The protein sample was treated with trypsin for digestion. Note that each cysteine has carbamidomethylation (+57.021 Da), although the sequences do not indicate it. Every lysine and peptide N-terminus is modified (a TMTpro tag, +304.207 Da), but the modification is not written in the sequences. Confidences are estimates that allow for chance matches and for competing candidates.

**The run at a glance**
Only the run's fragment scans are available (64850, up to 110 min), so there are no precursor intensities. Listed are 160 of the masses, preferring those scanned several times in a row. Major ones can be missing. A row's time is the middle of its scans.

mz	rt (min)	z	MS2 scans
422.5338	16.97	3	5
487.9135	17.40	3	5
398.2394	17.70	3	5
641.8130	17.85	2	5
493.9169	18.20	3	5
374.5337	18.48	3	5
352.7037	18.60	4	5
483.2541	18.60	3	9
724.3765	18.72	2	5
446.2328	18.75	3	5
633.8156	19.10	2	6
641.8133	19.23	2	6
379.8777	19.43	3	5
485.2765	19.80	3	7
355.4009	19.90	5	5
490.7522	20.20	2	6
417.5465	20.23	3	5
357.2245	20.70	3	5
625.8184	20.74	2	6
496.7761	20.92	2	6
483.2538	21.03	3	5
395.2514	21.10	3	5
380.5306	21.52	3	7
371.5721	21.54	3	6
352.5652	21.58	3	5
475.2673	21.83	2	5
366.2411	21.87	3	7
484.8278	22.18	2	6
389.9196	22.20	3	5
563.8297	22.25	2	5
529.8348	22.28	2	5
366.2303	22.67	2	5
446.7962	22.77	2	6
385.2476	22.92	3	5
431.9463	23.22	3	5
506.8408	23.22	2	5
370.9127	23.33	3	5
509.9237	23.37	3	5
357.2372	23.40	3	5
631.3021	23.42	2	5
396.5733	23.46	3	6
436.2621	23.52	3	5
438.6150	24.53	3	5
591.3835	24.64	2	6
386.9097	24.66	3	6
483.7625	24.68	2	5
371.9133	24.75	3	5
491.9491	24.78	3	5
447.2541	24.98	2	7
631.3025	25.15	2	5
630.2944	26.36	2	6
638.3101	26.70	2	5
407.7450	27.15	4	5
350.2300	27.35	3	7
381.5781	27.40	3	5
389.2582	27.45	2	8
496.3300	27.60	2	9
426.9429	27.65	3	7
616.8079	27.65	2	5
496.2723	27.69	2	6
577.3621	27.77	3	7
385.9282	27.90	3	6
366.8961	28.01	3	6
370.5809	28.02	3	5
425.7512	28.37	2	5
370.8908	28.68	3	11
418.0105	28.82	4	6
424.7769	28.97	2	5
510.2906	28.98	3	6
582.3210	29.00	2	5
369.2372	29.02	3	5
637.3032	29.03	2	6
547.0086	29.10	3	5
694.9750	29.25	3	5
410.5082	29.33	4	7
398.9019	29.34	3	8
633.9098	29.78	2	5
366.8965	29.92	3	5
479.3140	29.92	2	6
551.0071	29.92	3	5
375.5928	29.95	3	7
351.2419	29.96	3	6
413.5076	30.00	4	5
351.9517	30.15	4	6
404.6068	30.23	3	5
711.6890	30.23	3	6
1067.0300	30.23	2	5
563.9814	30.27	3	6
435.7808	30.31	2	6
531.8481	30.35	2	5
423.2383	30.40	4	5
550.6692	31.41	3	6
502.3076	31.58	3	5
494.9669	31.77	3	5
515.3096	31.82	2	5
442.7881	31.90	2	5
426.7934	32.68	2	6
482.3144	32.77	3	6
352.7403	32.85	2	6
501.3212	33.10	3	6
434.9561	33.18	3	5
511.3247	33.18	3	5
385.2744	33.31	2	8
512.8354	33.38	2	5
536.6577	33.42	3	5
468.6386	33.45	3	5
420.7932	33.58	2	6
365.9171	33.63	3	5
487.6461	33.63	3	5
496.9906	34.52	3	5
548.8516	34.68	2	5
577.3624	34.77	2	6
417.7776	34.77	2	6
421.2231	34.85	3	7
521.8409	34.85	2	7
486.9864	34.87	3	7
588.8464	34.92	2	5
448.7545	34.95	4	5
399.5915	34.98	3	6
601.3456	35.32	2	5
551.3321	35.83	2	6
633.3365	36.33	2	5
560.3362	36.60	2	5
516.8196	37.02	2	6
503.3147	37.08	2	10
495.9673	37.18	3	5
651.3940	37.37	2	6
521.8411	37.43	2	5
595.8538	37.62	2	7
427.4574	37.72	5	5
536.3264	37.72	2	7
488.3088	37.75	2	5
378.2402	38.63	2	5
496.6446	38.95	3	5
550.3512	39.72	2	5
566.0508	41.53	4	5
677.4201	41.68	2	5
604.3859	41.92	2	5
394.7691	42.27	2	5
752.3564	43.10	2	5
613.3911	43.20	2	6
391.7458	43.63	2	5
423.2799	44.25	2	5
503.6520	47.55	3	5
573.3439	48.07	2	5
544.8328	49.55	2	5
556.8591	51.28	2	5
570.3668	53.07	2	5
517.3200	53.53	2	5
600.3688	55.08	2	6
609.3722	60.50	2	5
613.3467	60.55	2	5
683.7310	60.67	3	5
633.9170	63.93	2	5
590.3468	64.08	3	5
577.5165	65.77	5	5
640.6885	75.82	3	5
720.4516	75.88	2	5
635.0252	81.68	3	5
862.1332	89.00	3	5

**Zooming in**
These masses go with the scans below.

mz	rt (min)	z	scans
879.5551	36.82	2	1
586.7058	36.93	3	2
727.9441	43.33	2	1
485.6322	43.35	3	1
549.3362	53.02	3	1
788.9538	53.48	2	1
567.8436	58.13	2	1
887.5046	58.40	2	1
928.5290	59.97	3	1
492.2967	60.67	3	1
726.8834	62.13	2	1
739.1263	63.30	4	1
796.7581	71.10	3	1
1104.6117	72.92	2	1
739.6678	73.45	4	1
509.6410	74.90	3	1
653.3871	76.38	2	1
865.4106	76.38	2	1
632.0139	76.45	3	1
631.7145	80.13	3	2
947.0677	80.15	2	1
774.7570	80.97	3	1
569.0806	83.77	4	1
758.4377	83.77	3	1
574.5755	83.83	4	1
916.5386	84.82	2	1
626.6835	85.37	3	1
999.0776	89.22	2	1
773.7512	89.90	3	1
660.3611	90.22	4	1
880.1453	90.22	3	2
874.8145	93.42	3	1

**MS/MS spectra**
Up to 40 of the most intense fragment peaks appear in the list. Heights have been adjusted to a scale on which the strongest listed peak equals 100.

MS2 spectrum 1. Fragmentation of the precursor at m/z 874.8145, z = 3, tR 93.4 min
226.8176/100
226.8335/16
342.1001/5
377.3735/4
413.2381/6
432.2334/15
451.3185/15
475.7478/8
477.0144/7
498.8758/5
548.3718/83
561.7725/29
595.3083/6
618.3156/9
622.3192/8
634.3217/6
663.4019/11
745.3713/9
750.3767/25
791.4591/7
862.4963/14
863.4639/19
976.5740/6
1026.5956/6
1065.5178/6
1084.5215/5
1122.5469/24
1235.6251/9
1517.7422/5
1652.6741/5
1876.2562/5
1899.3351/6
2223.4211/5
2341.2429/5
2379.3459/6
Best hit: MADQISDGILDAILAQDPK
Confidence: high
Alternative assignments: none close
Explained peaks: 413.2381 -> int. ILDA, 451.3185 -> y(1)+, 548.3718 -> y(2)+, 622.3192 -> b(3)+, 663.4019 -> y(3)+, 750.3767 -> b(4)+, 791.4591 -> y(4)+, 862.4963 -> y(5)+, 863.4639 -> b(5)+, 1065.5178 -> b(7)+, 1122.5469 -> b(8)+, 1235.6251 -> b(9)+, 1517.7422 -> b(12)-NH3+

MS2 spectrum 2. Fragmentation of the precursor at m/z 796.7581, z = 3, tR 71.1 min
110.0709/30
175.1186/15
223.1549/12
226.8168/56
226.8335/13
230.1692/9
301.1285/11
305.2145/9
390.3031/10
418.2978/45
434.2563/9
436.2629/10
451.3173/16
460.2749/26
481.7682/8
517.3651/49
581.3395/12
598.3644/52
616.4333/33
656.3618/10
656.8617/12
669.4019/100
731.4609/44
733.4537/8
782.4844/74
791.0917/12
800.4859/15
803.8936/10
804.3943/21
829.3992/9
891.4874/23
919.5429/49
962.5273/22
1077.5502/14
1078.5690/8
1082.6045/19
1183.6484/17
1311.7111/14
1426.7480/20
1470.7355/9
Best hit: IVVDCAN(+0.98)GATYHIAPNVLR
Confidence: high
Alternative assignments: none close
Explained peaks: 110.0709 -> imm(H), 175.1186 -> y(1)+, 301.1285 -> int. YH, 305.2145 -> cleaved tag, 390.3031 -> a(1)+, 418.2978 -> b(1)+, 460.2749 -> y(8)++, 517.3651 -> b(2)+, 581.3395 -> y(5)-NH3+, 598.3644 -> y(5)+, 616.4333 -> b(3)+, 656.3618 -> y(12)++, 656.8617 -> y(12)++ isotope, 669.4019 -> y(6)+, 731.4609 -> b(4)+, 782.4844 -> y(7)+, 803.8936 -> b(12)++, 829.3992 -> y(15)++, 891.4874 -> b(5)+, 919.5429 -> y(8)+, 962.5273 -> b(6)+, 1077.5502 -> b(7)+, 1082.6045 -> y(9)+, 1183.6484 -> y(10)+, 1311.7111 -> y(12)+, 1426.7480 -> y(13)+

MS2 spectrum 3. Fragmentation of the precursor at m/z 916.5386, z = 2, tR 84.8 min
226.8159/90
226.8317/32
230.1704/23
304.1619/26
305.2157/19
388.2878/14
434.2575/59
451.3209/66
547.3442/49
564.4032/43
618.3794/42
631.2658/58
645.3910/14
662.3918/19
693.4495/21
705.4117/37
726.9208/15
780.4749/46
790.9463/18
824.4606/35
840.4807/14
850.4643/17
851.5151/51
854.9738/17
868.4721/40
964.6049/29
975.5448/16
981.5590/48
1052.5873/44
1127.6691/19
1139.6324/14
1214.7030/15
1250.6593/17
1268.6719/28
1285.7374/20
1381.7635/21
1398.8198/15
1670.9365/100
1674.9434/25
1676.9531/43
Best hit: EIASYLASELK
Confidence: high
Alternative assignments: none close
Explained peaks: 305.2157 -> cleaved tag, 434.2575 -> b(1)+, 451.3209 -> y(1)+, 547.3442 -> b(2)+, 564.4032 -> y(2)+, 618.3794 -> b(3)+, 693.4495 -> y(3)+, 705.4117 -> b(4)+, 780.4749 -> y(4)+, 840.4807 -> a(5)+, 850.4643 -> b(5)-H2O+, 851.5151 -> y(5)+, 868.4721 -> b(5)+, 964.6049 -> y(6)+, 981.5590 -> b(6)+, 1052.5873 -> b(7)+, 1127.6691 -> y(7)+, 1139.6324 -> b(8)+, 1214.7030 -> y(8)+, 1250.6593 -> b(9)-H2O+, 1268.6719 -> b(9)+, 1285.7374 -> y(9)+, 1381.7635 -> b(10)+, 1398.8198 -> y(10)+

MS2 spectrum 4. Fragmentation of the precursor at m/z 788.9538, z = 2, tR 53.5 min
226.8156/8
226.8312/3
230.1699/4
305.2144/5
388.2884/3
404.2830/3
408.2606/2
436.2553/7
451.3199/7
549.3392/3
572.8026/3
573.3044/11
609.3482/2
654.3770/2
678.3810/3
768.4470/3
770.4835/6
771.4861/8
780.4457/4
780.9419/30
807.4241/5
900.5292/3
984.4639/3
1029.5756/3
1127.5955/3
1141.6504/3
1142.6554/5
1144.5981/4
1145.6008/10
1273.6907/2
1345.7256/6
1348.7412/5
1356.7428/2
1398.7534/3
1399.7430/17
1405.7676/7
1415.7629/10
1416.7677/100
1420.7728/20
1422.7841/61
Best hit: MLEEYRK
Confidence: fairly high
Alternative assignments: none close
Explained peaks: 305.2144 -> cleaved tag, 408.2606 -> a(1)+, 436.2553 -> b(1)+, 451.3199 -> y(1)+, 549.3392 -> b(2)+, 678.3810 -> b(3)+, 770.4835 -> y(3)+, 780.4457 -> precursor-NH3++, 807.4241 -> b(4)+, 1141.6504 -> y(6)+

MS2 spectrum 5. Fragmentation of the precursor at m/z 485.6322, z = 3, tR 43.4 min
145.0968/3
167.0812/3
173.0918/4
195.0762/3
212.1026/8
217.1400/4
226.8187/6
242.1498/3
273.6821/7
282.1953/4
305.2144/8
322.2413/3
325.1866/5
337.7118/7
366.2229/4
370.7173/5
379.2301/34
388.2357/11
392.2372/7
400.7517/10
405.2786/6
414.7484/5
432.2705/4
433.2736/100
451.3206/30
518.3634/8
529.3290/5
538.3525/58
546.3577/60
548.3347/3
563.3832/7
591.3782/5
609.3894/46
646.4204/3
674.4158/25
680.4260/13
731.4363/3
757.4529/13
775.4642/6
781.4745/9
Best hit: QLQTAASK
Confidence: high
Alternative assignments: none close
Explained peaks: 145.0968 -> int. TA-CO, 173.0918 -> int. TA, 242.1498 -> int. LQ, 305.2144 -> cleaved tag, 405.2786 -> a(1)+, 433.2736 -> b(1)+, 451.3206 -> y(1)+, 518.3634 -> a(2)+, 529.3290 -> b(2)-NH3+, 538.3525 -> y(2)+, 546.3577 -> b(2)+, 591.3782 -> y(3)-H2O+, 609.3894 -> y(3)+, 646.4204 -> a(3)+, 674.4158 -> b(3)+, 680.4260 -> y(4)+, 757.4529 -> b(4)-H2O+, 775.4642 -> b(4)+, 781.4745 -> y(5)+

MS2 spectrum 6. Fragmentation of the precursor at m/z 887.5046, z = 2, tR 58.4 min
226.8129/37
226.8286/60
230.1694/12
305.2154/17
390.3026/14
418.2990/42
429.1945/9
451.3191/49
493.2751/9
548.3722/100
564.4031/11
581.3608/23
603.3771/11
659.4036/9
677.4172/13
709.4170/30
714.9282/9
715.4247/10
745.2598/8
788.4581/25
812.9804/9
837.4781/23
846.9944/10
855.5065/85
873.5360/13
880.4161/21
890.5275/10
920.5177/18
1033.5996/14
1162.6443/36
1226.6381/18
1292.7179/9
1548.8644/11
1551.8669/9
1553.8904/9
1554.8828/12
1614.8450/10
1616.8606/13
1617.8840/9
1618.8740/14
Best hit: IYQQM(+15.99)LEPK
Confidence: high
Alternative assignments: none close
Explained peaks: 305.2154 -> cleaved tag, 390.3026 -> a(1)+, 418.2990 -> b(1)+, 451.3191 -> y(1)+, 548.3722 -> y(2)+, 581.3608 -> b(2)+, 659.4036 -> y(3)-H2O+, 677.4172 -> y(3)+, 709.4170 -> b(3)+, 837.4781 -> b(4)+, 855.5065 -> precursor-CH4SO++, 873.5360 -> y(5)-CH4SO+, 920.5177 -> b(5)-CH4SO+, 1033.5996 -> b(6)-CH4SO+, 1162.6443 -> b(7)-CH4SO+, 1226.6381 -> b(7)+, 1292.7179 -> y(8)-CH4SO+

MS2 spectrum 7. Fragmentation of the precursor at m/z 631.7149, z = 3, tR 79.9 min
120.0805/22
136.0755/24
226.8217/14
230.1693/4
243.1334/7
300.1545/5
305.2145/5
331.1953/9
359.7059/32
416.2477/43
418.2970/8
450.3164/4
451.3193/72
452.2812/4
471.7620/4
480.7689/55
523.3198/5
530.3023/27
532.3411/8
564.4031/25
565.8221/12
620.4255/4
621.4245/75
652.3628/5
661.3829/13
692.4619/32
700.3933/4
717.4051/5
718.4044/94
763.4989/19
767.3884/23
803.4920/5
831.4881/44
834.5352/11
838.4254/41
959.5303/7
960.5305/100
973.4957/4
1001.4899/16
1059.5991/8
Best hit: LNEGLEVAAAGLK
Confidence: high
Alternative assignments: none close
Explained peaks: 243.1334 -> int. LE, 300.1545 -> int. EGL, 305.2145 -> cleaved tag, 418.2970 -> b(1)+, 451.3193 -> y(1)+, 532.3411 -> b(2)+, 564.4031 -> y(2)+, 621.4245 -> y(3)+, 661.3829 -> b(3)+, 692.4619 -> y(4)+, 700.3933 -> b(4)-H2O+, 718.4044 -> b(4)+, 763.4989 -> y(5)+, 803.4920 -> a(5)+, 831.4881 -> b(5)+, 834.5352 -> y(6)+, 960.5305 -> b(6)+, 1059.5991 -> b(7)+

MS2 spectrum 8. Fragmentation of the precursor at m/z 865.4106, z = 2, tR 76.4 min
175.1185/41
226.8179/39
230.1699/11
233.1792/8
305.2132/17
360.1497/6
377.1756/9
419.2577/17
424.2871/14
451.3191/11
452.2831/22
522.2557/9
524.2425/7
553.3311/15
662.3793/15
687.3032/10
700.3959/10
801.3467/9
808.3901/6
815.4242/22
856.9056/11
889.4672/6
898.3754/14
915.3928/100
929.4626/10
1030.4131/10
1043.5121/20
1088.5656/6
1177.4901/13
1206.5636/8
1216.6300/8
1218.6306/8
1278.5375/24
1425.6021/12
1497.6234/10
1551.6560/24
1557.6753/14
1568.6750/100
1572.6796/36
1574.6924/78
Best hit: FTFDNNYFSDR
Confidence: high
Alternative assignments: none close
Explained peaks: 175.1185 -> y(1)+, 305.2132 -> cleaved tag, 360.1497 -> y(3)-NH3+, 377.1756 -> y(3)+, 424.2871 -> a(1)+, 452.2831 -> b(1)+, 524.2425 -> y(4)+, 553.3311 -> b(2)+, 687.3032 -> y(5)+, 700.3959 -> b(3)+, 801.3467 -> y(6)+, 815.4242 -> b(4)+, 856.9056 -> precursor-NH3++, 898.3754 -> y(7)-NH3+, 915.3928 -> y(7)+, 929.4626 -> b(5)+, 1030.4131 -> y(8)+, 1043.5121 -> b(6)+, 1177.4901 -> y(9)+, 1206.5636 -> b(7)+, 1278.5375 -> y(10)+

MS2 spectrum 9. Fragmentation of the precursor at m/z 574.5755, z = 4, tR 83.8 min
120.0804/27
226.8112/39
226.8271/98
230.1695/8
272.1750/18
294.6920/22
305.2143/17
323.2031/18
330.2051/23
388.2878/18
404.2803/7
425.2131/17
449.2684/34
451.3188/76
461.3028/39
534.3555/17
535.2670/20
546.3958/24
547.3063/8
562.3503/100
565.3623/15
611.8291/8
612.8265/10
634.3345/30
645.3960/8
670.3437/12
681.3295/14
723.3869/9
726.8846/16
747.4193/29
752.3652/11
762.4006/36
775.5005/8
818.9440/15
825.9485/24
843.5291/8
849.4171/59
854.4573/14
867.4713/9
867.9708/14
Best hit: GSLPIALDEVITDGHK and a sodium ion in place of a proton (+21.982 Da), position not fixed by the fragments
Confidence: fairly high
Alternative assignments: none close
Explained peaks: 294.6920 -> y(2)++, 305.2143 -> cleaved tag, 323.2031 -> y(3)++, 449.2684 -> b(2)+, 451.3188 -> y(1)+, 534.3555 -> a(3)+, 562.3503 -> b(3)+, 612.8265 -> y(8)++, 645.3960 -> y(3)+, 670.3437 -> y(9)++, 726.8846 -> y(10)++, 762.4006 -> y(11)++, 818.9440 -> y(12)++, 843.5291 -> b(6)+, 867.4713 -> y(13)++, 867.9708 -> y(13)++ isotope

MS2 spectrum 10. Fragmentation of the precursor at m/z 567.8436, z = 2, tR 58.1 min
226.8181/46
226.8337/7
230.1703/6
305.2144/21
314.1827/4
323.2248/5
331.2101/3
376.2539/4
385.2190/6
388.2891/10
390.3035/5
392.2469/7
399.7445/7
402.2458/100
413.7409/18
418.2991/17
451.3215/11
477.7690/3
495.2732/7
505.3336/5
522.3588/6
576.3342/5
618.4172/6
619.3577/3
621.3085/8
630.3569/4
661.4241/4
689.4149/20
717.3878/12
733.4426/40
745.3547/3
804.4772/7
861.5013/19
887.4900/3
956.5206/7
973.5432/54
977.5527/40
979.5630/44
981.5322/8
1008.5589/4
Best hit: LSLDAGVR
Confidence: high
Alternative assignments: none close
Explained peaks: 305.2144 -> cleaved tag, 314.1827 -> y(3)-NH3+, 331.2101 -> y(3)+, 385.2190 -> y(4)-NH3+, 390.3035 -> a(1)+, 402.2458 -> y(4)+, 418.2991 -> b(1)+, 505.3336 -> b(2)+, 618.4172 -> b(3)+, 630.3569 -> y(6)+, 717.3878 -> y(7)+, 733.4426 -> b(4)+, 804.4772 -> b(5)+, 861.5013 -> b(6)+

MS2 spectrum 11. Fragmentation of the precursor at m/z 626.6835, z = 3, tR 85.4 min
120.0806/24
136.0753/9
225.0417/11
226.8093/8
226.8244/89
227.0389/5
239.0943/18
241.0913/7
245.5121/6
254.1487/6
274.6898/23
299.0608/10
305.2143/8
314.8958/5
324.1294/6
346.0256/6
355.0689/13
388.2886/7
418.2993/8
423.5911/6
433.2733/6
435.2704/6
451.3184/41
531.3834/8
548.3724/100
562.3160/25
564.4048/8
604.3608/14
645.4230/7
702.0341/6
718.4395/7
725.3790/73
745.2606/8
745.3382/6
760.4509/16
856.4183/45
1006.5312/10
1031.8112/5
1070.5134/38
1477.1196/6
Best hit: GAEYMVDFLPK
Confidence: high
Alternative assignments: none close
Explained peaks: 120.0806 -> imm(F), 136.0753 -> imm(Y), 274.6898 -> y(2)++, 305.2143 -> cleaved tag, 433.2733 -> b(2)+, 451.3184 -> y(1)+, 548.3724 -> y(2)+, 562.3160 -> b(3)+, 725.3790 -> b(4)+, 856.4183 -> b(5)+, 1070.5134 -> b(7)+
Apparently also in the isolation window: VAEVGITGLNADFLR/3 at m/z 627.02, with 435.2704 -> y(3)+, 604.3608 -> b(3)+, 760.4509 -> b(5)+, 1006.5312 -> y(9)+

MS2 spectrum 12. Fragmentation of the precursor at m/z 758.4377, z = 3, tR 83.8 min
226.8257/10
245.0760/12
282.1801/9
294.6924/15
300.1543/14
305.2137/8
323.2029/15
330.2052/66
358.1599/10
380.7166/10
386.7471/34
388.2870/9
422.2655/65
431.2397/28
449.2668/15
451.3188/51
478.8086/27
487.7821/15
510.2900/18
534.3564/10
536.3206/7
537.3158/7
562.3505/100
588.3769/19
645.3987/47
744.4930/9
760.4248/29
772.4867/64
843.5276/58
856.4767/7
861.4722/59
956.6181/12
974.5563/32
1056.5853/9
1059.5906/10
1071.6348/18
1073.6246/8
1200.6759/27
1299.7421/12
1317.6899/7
Against scan 9, this peptide measures about 21.98 Da lighter. The peaks in common include scan 9's b(2)+, b(3)+, b(6)+, y(1)+, y(2)++, y(3)+ and y(3)++. Shifted by that mass, divided by the ion's charge: that scan's y(13)++ to 856.4767.
Best hit: GSLPIALDEVITDGHK
Confidence: high
Alternative assignments: none close
Explained peaks: 245.0760 -> int. DE, 282.1801 -> int. PIA, 294.6924 -> y(2)++, 300.1543 -> int. ALD, 305.2137 -> cleaved tag, 323.2029 -> y(3)++, 358.1599 -> int. LDE, 380.7166 -> y(4)++, 431.2397 -> y(5)++, 449.2668 -> b(2)+, 451.3188 -> y(1)+, 487.7821 -> y(6)++, 510.2900 -> int. PIALD, 534.3564 -> a(3)+, 537.3158 -> y(7)++, 562.3505 -> b(3)+, 588.3769 -> y(2)+, 645.3987 -> y(3)+, 744.4930 -> a(5)+, 760.4248 -> y(4)+, 772.4867 -> b(5)+, 843.5276 -> b(6)+, 856.4767 -> y(13)++, 861.4722 -> y(5)+, 974.5563 -> y(6)+, 1071.6348 -> b(8)+, 1073.6246 -> y(7)+, 1200.6759 -> b(9)+, 1299.7421 -> b(10)+, 1317.6899 -> y(9)+

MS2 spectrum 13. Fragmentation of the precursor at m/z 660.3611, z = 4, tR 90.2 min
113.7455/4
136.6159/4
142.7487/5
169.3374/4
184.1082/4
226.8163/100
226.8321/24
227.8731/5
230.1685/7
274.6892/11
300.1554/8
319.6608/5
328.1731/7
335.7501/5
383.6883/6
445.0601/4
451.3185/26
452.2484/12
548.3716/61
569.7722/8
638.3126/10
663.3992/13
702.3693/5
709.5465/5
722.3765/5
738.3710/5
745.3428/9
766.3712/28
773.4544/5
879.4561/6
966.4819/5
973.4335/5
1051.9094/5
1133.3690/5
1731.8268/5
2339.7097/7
Compared with scan 1, the neutral mass is about 15.99 Da heavier. The peaks in common include scan 1's y(1)+, y(2)+ and y(3)+. Shifted by that mass: that scan's b(3)+ to 638.3126, b(4)+ to 766.3712, b(5)+ to 879.4561.
Best hit: M(+15.99)ADQISDGILDAILAQDPK
Confidence: fairly high
Alternative assignments: none close
Explained peaks: 274.6892 -> y(2)++, 300.1554 -> int. LDA, 451.3185 -> y(1)+, 452.2484 -> b(1)+, 548.3716 -> y(2)+, 638.3126 -> b(3)+, 663.3992 -> y(3)+, 702.3693 -> b(4)-CH4SO+, 738.3710 -> a(4)+, 766.3712 -> b(4)+, 879.4561 -> b(5)+, 966.4819 -> b(6)+

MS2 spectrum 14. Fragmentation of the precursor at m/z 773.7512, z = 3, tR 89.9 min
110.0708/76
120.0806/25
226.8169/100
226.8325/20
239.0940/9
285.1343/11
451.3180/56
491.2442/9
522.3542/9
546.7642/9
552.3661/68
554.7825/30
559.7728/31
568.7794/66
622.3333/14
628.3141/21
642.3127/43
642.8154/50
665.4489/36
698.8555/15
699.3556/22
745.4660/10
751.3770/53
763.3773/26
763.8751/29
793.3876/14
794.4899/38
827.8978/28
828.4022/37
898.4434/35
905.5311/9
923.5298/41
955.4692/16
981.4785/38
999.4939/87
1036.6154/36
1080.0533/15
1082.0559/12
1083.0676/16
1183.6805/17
Best hit: TSEEFTHFLEELTK
Confidence: high
Alternative assignments: none close
Explained peaks: 110.0708 -> imm(H), 120.0806 -> imm(F), 285.1343 -> int. HF, 451.3180 -> y(1)+, 552.3661 -> y(2)+, 559.7728 -> b(7)-H2O++, 568.7794 -> b(7)++, 622.3333 -> b(3)+, 642.3127 -> b(8)++, 642.8154 -> b(8)++ isotope, 665.4489 -> y(3)+, 698.8555 -> b(9)++, 699.3556 -> b(9)++ isotope, 751.3770 -> b(4)+, 763.3773 -> b(10)++, 763.8751 -> b(10)++ isotope, 794.4899 -> y(4)+, 827.8978 -> b(11)++, 828.4022 -> b(11)++ isotope, 898.4434 -> b(5)+, 905.5311 -> y(5)-H2O+, 923.5298 -> y(5)+, 981.4785 -> b(6)-H2O+, 999.4939 -> b(6)+, 1036.6154 -> y(6)+, 1183.6805 -> y(7)+

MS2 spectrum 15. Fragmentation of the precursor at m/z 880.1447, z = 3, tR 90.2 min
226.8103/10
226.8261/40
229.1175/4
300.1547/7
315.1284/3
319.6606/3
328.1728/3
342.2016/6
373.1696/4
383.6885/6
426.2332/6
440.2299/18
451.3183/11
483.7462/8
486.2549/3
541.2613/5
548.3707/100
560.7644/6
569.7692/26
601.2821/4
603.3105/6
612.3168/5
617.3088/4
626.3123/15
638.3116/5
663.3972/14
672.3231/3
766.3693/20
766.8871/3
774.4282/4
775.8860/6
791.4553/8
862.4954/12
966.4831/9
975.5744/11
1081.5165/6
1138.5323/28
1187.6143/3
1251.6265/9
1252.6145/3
The same neutral mass as scan 13, in a different charge state and at about the same time. Shared peaks include scan 13's b(3)+, b(4)+, b(6)+, y(1)+, y(2)+ and y(3)+.
Best hit: M(+15.99)ADQISDGILDAILAQDPK
Confidence: high
Alternative assignments: none close
Explained peaks: 229.1175 -> int. LD, 300.1547 -> int. LDA, 315.1284 -> int. ADQ, 342.2016 -> int. ILD, 373.1696 -> int. ISDG, 451.3183 -> y(1)+, 548.3707 -> y(2)+, 638.3116 -> b(3)+, 663.3972 -> y(3)+, 766.3693 -> b(4)+, 774.4282 -> y(4)-NH3+, 791.4553 -> y(4)+, 862.4954 -> y(5)+, 966.4831 -> b(6)+, 975.5744 -> y(6)+, 1081.5165 -> b(7)+, 1138.5323 -> b(8)+, 1187.6143 -> b(9)-CH4SO+, 1251.6265 -> b(9)+

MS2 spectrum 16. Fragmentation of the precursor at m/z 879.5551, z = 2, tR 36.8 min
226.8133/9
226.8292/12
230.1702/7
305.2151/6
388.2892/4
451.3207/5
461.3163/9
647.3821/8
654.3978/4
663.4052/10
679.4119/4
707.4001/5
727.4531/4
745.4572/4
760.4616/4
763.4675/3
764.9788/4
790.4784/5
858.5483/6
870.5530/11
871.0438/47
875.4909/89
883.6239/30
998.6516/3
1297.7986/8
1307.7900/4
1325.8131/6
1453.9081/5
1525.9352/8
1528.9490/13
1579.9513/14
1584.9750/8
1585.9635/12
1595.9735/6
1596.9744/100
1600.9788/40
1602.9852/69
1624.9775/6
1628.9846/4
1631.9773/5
Best hit: RGEIDKK
Confidence: fairly high
Alternative assignments: none close
Explained peaks: 305.2151 -> cleaved tag, 451.3207 -> y(1)+, 461.3163 -> b(1)+, 647.3821 -> b(3)+, 654.3978 -> b(6)++, 760.4616 -> b(4)+, 870.5530 -> precursor-H2O++, 871.0438 -> precursor-NH3++, 875.4909 -> b(5)+, 883.6239 -> y(2)+, 998.6516 -> y(3)+, 1297.7986 -> y(6)+, 1307.7900 -> b(6)+

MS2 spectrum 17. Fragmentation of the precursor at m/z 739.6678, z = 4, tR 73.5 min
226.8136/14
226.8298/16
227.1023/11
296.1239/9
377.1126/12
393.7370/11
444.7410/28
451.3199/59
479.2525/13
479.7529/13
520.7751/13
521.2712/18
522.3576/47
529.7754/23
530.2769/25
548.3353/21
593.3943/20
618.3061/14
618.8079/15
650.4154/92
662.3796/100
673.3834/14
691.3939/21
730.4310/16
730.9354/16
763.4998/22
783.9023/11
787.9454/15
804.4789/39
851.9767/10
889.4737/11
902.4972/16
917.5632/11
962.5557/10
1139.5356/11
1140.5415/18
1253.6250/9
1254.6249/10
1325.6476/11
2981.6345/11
Best hit: not identified

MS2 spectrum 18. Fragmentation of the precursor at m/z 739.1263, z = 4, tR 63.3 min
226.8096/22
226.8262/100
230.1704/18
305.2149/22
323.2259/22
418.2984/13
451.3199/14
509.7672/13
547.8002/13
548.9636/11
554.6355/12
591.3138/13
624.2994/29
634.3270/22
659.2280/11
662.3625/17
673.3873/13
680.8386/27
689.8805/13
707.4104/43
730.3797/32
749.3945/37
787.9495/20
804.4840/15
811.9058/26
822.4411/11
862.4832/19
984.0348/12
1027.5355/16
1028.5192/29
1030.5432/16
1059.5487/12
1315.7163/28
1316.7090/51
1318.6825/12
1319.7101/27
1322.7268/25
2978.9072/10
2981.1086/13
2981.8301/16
Best hit: ARNEQDGGDLVYFQGHISPGVYAR
Confidence: fairly high
Alternative assignments: none close
Explained peaks: 305.2149 -> cleaved tag, 509.7672 -> b(6)++, 624.2994 -> b(9)++, 662.3625 -> y(6)+, 680.8386 -> b(10)++, 730.3797 -> b(11)++, 749.3945 -> y(7)+, 811.9058 -> b(12)++, 862.4832 -> y(8)+

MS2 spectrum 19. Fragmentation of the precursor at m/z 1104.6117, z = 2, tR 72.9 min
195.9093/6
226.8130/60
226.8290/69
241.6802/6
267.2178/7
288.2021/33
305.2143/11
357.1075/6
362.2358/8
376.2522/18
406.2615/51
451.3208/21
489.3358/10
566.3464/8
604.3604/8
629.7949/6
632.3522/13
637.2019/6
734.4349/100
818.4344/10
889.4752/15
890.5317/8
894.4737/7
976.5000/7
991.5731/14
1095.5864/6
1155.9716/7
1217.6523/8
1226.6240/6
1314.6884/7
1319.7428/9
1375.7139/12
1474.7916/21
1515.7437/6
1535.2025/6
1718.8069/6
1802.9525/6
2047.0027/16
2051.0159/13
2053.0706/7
Best hit: TPEWASQITGVPADK
Confidence: high
Alternative assignments: none close
Explained peaks: 305.2143 -> cleaved tag, 406.2615 -> b(1)+, 451.3208 -> y(1)+, 566.3464 -> y(2)+, 604.3604 -> a(3)+, 632.3522 -> b(3)+, 734.4349 -> y(4)+, 818.4344 -> b(4)+, 889.4752 -> b(5)+, 890.5317 -> y(6)+, 976.5000 -> b(6)+, 991.5731 -> y(7)+, 1095.5864 -> precursor-H2O++, 1217.6523 -> b(8)+, 1319.7428 -> y(10)+, 1375.7139 -> b(10)+, 1474.7916 -> b(11)+, 1802.9525 -> y(14)+

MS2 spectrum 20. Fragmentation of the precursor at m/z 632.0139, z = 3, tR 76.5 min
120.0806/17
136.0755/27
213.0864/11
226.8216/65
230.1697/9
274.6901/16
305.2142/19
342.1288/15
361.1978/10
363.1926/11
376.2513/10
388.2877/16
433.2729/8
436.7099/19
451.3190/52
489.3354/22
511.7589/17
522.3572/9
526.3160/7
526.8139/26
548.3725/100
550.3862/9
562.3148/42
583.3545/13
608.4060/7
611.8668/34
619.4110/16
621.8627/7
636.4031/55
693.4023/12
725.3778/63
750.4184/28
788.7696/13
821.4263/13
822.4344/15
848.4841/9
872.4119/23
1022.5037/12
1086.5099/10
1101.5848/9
Against scan 11, this peptide measures about 15.99 Da heavier. Recurring here: scan 11's b(2)+, b(3)+, b(4)+, y(1)+, y(2)+ and y(2)++. Moved by the same mass: that scan's b(5)+ to 872.4119, b(7)+ to 1086.5099.
Best hit: GAEYM(+15.99)VDFLPK
Confidence: high
Alternative assignments: none close
Explained peaks: 120.0806 -> imm(F), 136.0755 -> imm(Y), 274.6901 -> y(2)++, 305.2142 -> cleaved tag, 433.2729 -> b(2)+, 451.3190 -> y(1)+, 548.3725 -> y(2)+, 562.3148 -> b(3)+, 725.3778 -> b(4)+, 872.4119 -> b(5)+, 1022.5037 -> b(7)-CH4SO+, 1086.5099 -> b(7)+

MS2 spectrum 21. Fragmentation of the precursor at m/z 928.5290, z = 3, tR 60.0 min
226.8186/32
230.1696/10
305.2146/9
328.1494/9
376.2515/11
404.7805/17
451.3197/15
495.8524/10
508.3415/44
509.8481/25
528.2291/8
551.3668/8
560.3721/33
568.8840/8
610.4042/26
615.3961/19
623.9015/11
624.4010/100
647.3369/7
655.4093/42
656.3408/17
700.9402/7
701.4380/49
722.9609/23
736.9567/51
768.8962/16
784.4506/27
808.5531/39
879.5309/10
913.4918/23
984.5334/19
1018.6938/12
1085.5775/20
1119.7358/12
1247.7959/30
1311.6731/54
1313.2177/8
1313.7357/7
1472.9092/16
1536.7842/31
Best hit: AKPITQPGAPETAEEFGK
Confidence: high
Alternative assignments: none close
Explained peaks: 305.2146 -> cleaved tag, 328.1494 -> int. PET, 376.2515 -> b(1)+, 404.7805 -> b(2)++, 451.3197 -> y(1)+, 508.3415 -> y(2)+, 509.8481 -> b(4)++, 528.2291 -> int. PETAE, 551.3668 -> b(5)-H2O++, 560.3721 -> b(5)++, 615.3961 -> b(6)-H2O++, 624.4010 -> b(6)++, 647.3369 -> y(9)-H2O++, 655.4093 -> y(3)+, 656.3408 -> y(9)++, 701.4380 -> b(8)++, 736.9567 -> b(9)++, 768.8962 -> y(12)++, 784.4506 -> y(4)+, 808.5531 -> b(2)+, 913.4918 -> y(5)+, 984.5334 -> y(6)+, 1018.6938 -> b(4)+, 1085.5775 -> y(7)+, 1119.7358 -> b(5)+, 1247.7959 -> b(6)+, 1311.6731 -> y(9)+, 1472.9092 -> b(9)+, 1536.7842 -> y(12)+

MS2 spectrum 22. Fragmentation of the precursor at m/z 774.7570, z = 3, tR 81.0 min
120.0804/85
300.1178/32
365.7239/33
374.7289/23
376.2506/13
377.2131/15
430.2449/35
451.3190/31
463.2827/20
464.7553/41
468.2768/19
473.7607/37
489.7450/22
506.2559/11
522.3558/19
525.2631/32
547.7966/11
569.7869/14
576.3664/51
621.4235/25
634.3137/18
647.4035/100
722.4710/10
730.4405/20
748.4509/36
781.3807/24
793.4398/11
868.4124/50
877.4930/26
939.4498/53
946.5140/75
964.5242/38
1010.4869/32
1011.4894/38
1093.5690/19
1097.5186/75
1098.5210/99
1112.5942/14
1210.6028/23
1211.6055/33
Best hit: YPLDN(+0.98)GQLYQGFVAK
Confidence: low
Alternative assignments: none close
Explained peaks: 120.0804 -> imm(F), 451.3190 -> y(1)+, 468.2768 -> b(1)+, 522.3558 -> y(2)+, 621.4235 -> y(3)+, 793.4398 -> b(4)+

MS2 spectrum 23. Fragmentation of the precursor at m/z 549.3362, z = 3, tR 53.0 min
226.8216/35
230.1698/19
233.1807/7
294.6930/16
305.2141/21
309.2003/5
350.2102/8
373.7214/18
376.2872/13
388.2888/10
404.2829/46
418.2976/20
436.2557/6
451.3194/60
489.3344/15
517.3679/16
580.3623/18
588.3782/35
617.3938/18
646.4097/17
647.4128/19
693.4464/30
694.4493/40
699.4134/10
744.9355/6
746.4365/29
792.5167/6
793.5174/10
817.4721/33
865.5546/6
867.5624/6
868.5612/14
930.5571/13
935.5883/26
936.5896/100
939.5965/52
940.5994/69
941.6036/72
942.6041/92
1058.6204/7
Best hit: IAQEALQHK
Confidence: high
Alternative assignments: none close
Explained peaks: 294.6930 -> y(2)++, 305.2141 -> cleaved tag, 350.2102 -> y(3)-NH3++, 418.2976 -> b(1)+, 451.3194 -> y(1)+, 489.3344 -> b(2)+, 588.3782 -> y(2)+, 617.3938 -> b(3)+, 699.4134 -> y(3)-NH3+, 746.4365 -> b(4)+, 817.4721 -> b(5)+, 930.5571 -> b(6)+, 1058.6204 -> b(7)+

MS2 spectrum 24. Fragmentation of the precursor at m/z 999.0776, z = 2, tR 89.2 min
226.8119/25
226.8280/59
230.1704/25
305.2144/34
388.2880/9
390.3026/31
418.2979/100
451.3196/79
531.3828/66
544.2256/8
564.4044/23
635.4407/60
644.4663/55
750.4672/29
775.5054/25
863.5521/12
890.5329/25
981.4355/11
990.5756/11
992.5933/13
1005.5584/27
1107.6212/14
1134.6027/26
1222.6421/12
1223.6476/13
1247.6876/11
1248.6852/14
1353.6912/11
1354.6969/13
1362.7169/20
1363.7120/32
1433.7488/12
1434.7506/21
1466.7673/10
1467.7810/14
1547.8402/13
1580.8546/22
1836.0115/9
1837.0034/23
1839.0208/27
Best hit: ILLMDDEIDALK
Confidence: high
Alternative assignments: none close
Explained peaks: 305.2144 -> cleaved tag, 390.3026 -> a(1)+, 418.2979 -> b(1)+, 451.3196 -> y(1)+, 531.3828 -> b(2)+, 564.4044 -> y(2)+, 635.4407 -> y(3)+, 644.4663 -> b(3)+, 750.4672 -> y(4)+, 775.5054 -> b(4)+, 863.5521 -> y(5)+, 890.5329 -> b(5)+, 992.5933 -> y(6)+, 1005.5584 -> b(6)+, 1107.6212 -> y(7)+, 1134.6027 -> b(7)+, 1222.6421 -> y(8)+, 1223.6476 -> y(8)+ isotope, 1247.6876 -> b(8)+, 1248.6852 -> b(8)+ isotope, 1353.6912 -> y(9)+, 1354.6969 -> y(9)+ isotope, 1362.7169 -> b(9)+, 1363.7120 -> b(9)+ isotope, 1433.7488 -> b(10)+, 1434.7506 -> b(10)+ isotope, 1466.7673 -> y(10)+, 1467.7810 -> y(10)+ isotope

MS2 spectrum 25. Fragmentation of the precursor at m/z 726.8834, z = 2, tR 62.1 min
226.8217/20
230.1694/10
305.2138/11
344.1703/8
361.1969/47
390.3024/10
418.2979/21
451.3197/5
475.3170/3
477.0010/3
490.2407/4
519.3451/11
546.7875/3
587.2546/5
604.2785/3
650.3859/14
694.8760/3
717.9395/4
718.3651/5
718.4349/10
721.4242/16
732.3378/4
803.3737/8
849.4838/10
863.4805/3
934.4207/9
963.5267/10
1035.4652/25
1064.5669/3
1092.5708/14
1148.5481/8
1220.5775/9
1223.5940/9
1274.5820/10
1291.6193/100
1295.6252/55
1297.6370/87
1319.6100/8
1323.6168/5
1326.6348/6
Best hit: LTMAQNEWR
Confidence: high
Alternative assignments: none close
Explained peaks: 305.2138 -> cleaved tag, 344.1703 -> y(2)-NH3+, 361.1969 -> y(2)+, 390.3024 -> a(1)+, 418.2979 -> b(1)+, 490.2407 -> y(3)+, 519.3451 -> b(2)+, 587.2546 -> y(4)-NH3+, 604.2785 -> y(4)+, 650.3859 -> b(3)+, 718.3651 -> precursor-NH3++, 721.4242 -> b(4)+, 732.3378 -> y(5)+, 803.3737 -> y(6)+, 849.4838 -> b(5)+, 934.4207 -> y(7)+, 963.5267 -> b(6)+, 1035.4652 -> y(8)+, 1064.5669 -> a(7)+, 1092.5708 -> b(7)+

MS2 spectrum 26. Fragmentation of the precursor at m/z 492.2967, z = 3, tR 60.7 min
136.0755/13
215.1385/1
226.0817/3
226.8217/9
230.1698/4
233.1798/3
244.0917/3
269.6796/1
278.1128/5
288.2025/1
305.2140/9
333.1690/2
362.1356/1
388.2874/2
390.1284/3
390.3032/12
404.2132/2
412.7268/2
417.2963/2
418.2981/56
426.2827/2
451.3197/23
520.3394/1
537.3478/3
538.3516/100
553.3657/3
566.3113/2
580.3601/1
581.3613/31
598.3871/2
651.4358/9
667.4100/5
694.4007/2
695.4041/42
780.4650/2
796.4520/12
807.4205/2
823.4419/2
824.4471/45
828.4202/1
Best hit: IYNEISK
Confidence: high
Alternative assignments: none close
Explained peaks: 136.0755 -> imm(Y), 226.0817 -> int. NE-H2O, 244.0917 -> int. NE, 269.6796 -> y(2)++, 278.1128 -> int. YN, 305.2140 -> cleaved tag, 390.3032 -> a(1)+, 418.2981 -> b(1)+, 451.3197 -> y(1)+, 520.3394 -> y(2)-H2O+, 538.3516 -> y(2)+, 553.3657 -> a(2)+, 581.3613 -> b(2)+, 651.4358 -> y(3)+, 667.4100 -> a(3)+, 695.4041 -> b(3)+, 796.4520 -> a(4)+, 807.4205 -> b(4)-NH3+, 824.4471 -> b(4)+

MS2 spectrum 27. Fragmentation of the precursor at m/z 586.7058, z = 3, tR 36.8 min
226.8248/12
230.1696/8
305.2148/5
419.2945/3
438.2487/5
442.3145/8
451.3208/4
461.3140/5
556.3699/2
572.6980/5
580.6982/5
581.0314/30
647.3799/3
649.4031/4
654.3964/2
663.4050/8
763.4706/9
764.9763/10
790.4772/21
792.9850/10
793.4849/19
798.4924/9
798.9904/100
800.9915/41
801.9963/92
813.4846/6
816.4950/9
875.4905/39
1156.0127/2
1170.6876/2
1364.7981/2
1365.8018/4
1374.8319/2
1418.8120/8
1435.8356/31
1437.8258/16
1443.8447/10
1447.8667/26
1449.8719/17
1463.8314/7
The same neutral mass as scan 16, in a different charge state and at about the same time. The peaks in common include that scan's b(1)+, b(3)+, b(5)+, b(6)++ and y(1)+.
Best hit: RGEIDKK
Confidence: fairly high
Alternative assignments: none close
Explained peaks: 305.2148 -> cleaved tag, 438.2487 -> b(5)++, 442.3145 -> y(2)++, 451.3208 -> y(1)+, 461.3140 -> b(1)+, 556.3699 -> y(4)++, 580.6982 -> precursor-H2O+++, 581.0314 -> precursor-NH3+++, 647.3799 -> b(3)+, 649.4031 -> y(6)++, 654.3964 -> b(6)++, 875.4905 -> b(5)+

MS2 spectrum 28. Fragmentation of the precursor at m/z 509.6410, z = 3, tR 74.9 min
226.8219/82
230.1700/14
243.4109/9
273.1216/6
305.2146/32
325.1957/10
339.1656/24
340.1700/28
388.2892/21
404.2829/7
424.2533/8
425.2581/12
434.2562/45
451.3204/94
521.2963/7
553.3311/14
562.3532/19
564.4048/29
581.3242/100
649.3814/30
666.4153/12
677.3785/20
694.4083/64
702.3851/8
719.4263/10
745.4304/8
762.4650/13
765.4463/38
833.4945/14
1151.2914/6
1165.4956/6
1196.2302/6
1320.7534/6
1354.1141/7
Best hit: EFLALSE(-18.01)K
Confidence: medium
Alternative assignments: EFLALS(-18.01)EK (very low)
Too few site-determining ions to place the modification firmly.
Explained peaks (best match): 305.2146 -> cleaved tag, 325.1957 -> y(3)++, 434.2562 -> b(1)+, 451.3204 -> y(1)+, 553.3311 -> a(2)+, 562.3532 -> y(2)+, 581.3242 -> b(2)+, 649.3814 -> y(3)+, 666.4153 -> a(3)+, 694.4083 -> b(3)+, 745.4304 -> y(4)-NH3+, 762.4650 -> y(4)+, 765.4463 -> b(4)+, 833.4945 -> y(5)+

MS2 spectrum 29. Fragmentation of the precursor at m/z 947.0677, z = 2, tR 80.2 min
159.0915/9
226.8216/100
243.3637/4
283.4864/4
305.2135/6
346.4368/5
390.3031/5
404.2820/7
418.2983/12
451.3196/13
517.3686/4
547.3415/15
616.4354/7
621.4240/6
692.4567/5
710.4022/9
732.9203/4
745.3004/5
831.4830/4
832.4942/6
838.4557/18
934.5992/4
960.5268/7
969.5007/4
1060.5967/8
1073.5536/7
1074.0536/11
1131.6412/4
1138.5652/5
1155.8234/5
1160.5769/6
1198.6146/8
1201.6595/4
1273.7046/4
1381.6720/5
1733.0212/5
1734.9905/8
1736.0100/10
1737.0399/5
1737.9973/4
The same neutral mass as scan 7, in a different charge state and at about the same time. Shared peaks include scan 7's b(1)+, b(5)+, b(6)+, y(1)+, y(3)+ and y(4)+.
Best hit: LNEGLEVAAAGLK
Confidence: high
Alternative assignments: none close
Explained peaks: 305.2135 -> cleaved tag, 390.3031 -> a(1)+, 418.2983 -> b(1)+, 451.3196 -> y(1)+, 621.4240 -> y(3)+, 692.4567 -> y(4)+, 831.4830 -> b(5)+, 960.5268 -> b(6)+, 1201.6595 -> b(9)+

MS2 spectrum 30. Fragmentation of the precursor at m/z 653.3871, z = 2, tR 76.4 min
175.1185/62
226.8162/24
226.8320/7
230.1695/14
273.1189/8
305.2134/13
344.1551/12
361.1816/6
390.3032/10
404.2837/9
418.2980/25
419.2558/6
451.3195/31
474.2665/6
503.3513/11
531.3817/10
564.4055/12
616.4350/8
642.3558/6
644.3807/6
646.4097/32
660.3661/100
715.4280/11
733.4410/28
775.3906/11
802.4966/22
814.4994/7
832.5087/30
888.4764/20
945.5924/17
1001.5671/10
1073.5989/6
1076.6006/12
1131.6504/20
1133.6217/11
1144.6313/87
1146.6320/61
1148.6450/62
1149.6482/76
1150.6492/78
Best hit: LLDSVIADR
Confidence: high
Alternative assignments: none close
Explained peaks: 175.1185 -> y(1)+, 273.1189 -> y(2)-NH3+, 305.2134 -> cleaved tag, 344.1551 -> y(3)-NH3+, 361.1816 -> y(3)+, 390.3032 -> a(1)+, 418.2980 -> b(1)+, 474.2665 -> y(4)+, 531.3817 -> b(2)+, 642.3558 -> y(6)-H2O+, 644.3807 -> precursor-H2O++, 646.4097 -> b(3)+, 660.3661 -> y(6)+, 715.4280 -> b(4)-H2O+, 733.4410 -> b(4)+, 775.3906 -> y(7)+, 814.4994 -> b(5)-H2O+, 832.5087 -> b(5)+, 888.4764 -> y(8)+, 945.5924 -> b(6)+, 1131.6504 -> b(8)+

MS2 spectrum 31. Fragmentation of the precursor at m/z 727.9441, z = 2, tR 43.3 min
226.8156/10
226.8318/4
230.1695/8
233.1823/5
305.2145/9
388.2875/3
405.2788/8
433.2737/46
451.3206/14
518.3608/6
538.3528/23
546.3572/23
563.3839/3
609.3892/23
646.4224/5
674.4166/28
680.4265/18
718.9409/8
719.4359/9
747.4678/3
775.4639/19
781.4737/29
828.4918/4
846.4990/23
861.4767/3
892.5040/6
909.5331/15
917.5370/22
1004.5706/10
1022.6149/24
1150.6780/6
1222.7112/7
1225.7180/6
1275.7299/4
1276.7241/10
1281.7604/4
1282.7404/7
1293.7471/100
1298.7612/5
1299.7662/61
Same neutral mass as scan 5, in a different charge state and at about the same time. Recurring here: that scan's b(2)+, b(3)+, b(4)+, y(1)+, y(2)+, y(3)+, y(4)+ and y(5)+.
Best hit: QLQTAASK
Confidence: high
Alternative assignments: none close
Explained peaks: 305.2145 -> cleaved tag, 405.2788 -> a(1)+, 433.2737 -> b(1)+, 451.3206 -> y(1)+, 518.3608 -> a(2)+, 538.3528 -> y(2)+, 546.3572 -> b(2)+, 609.3892 -> y(3)+, 646.4224 -> a(3)+, 674.4166 -> b(3)+, 680.4265 -> y(4)+, 718.9409 -> precursor-H2O++, 719.4359 -> precursor-NH3++, 747.4678 -> a(4)+, 775.4639 -> b(4)+, 781.4737 -> y(5)+, 828.4918 -> b(5)-H2O+, 846.4990 -> b(5)+, 892.5040 -> y(6)-NH3+, 909.5331 -> y(6)+, 917.5370 -> b(6)+, 1004.5706 -> b(7)+, 1022.6149 -> y(7)+

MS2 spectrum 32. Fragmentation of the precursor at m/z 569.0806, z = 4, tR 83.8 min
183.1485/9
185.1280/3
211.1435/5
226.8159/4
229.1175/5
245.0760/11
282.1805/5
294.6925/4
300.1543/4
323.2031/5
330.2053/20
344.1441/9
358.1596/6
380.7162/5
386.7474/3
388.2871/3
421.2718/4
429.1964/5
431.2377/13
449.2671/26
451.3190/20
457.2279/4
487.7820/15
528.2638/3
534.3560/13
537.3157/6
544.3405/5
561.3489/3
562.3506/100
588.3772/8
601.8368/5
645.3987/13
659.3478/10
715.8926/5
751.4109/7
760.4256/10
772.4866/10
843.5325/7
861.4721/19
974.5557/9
The same neutral mass as scan 12, in a different charge state and at about the same time. The peaks in common include that scan's y(3)++, y(4)+, y(4)++, y(5)+, y(5)++, y(6)+, y(6)++ and y(7)++.
Best hit: GSLPIALDEVITDGHK
Confidence: high
Alternative assignments: none close
Explained peaks: 183.1485 -> int. LP-CO, 185.1280 -> int. IA, 211.1435 -> int. LP, 229.1175 -> int. LD, 245.0760 -> int. DE, 282.1805 -> int. PIA, 294.6925 -> y(2)++, 300.1543 -> int. ALD, 323.2031 -> y(3)++, 344.1441 -> int. DEV, 358.1596 -> int. LDE, 380.7162 -> y(4)++, 421.2718 -> a(2)+, 429.1964 -> int. ALDE, 431.2377 -> y(5)++, 449.2671 -> b(2)+, 451.3190 -> y(1)+, 457.2279 -> int. LDEV, 487.7820 -> y(6)++, 534.3560 -> a(3)+, 537.3157 -> y(7)++, 544.3405 -> b(3)-H2O+, 562.3506 -> b(3)+, 588.3772 -> y(2)+, 601.8368 -> y(8)++, 645.3987 -> y(3)+, 659.3478 -> y(9)++, 715.8926 -> y(10)++, 751.4109 -> y(11)++, 760.4256 -> y(4)+, 772.4866 -> b(5)+, 861.4721 -> y(5)+, 974.5557 -> y(6)+

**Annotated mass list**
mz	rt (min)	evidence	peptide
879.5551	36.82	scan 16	RGEIDKK
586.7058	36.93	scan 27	RGEIDKK
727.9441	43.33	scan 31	QLQTAASK
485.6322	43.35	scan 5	QLQTAASK
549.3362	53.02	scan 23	IAQEALQHK
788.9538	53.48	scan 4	MLEEYRK
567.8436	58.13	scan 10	LSLDAGVR
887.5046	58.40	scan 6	IYQQM(+15.99)LEPK
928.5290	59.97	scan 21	AKPITQPGAPETAEEFGK
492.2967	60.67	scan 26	IYNEISK
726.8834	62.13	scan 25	LTMAQNEWR
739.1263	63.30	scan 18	ARNEQDGGDLVYFQGHISPGVYAR
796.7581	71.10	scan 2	IVVDCAN(+0.98)GATYHIAPNVLR
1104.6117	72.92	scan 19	TPEWASQITGVPADK
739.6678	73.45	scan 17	unlabelled
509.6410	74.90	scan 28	EFLALSE(-18.01)K (site uncertain)
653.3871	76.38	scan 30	LLDSVIADR
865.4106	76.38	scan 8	FTFDNNYFSDR
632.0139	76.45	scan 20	GAEYM(+15.99)VDFLPK
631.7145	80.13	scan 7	LNEGLEVAAAGLK
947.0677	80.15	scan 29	LNEGLEVAAAGLK
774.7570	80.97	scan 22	YPLDN(+0.98)GQLYQGFVAK (uncertain)
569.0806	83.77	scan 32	GSLPIALDEVITDGHK
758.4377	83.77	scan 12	GSLPIALDEVITDGHK
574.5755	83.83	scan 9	GSLPIALDEVITDGHK + a sodium ion in place of a proton (+21.982 Da) (site open)
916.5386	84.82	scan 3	EIASYLASELK
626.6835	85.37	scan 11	GAEYMVDFLPK
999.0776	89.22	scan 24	ILLMDDEIDALK
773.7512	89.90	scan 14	TSEEFTHFLEELTK
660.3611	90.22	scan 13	M(+15.99)ADQISDGILDAILAQDPK
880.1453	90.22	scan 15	M(+15.99)ADQISDGILDAILAQDPK
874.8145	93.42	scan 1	MADQISDGILDAILAQDPK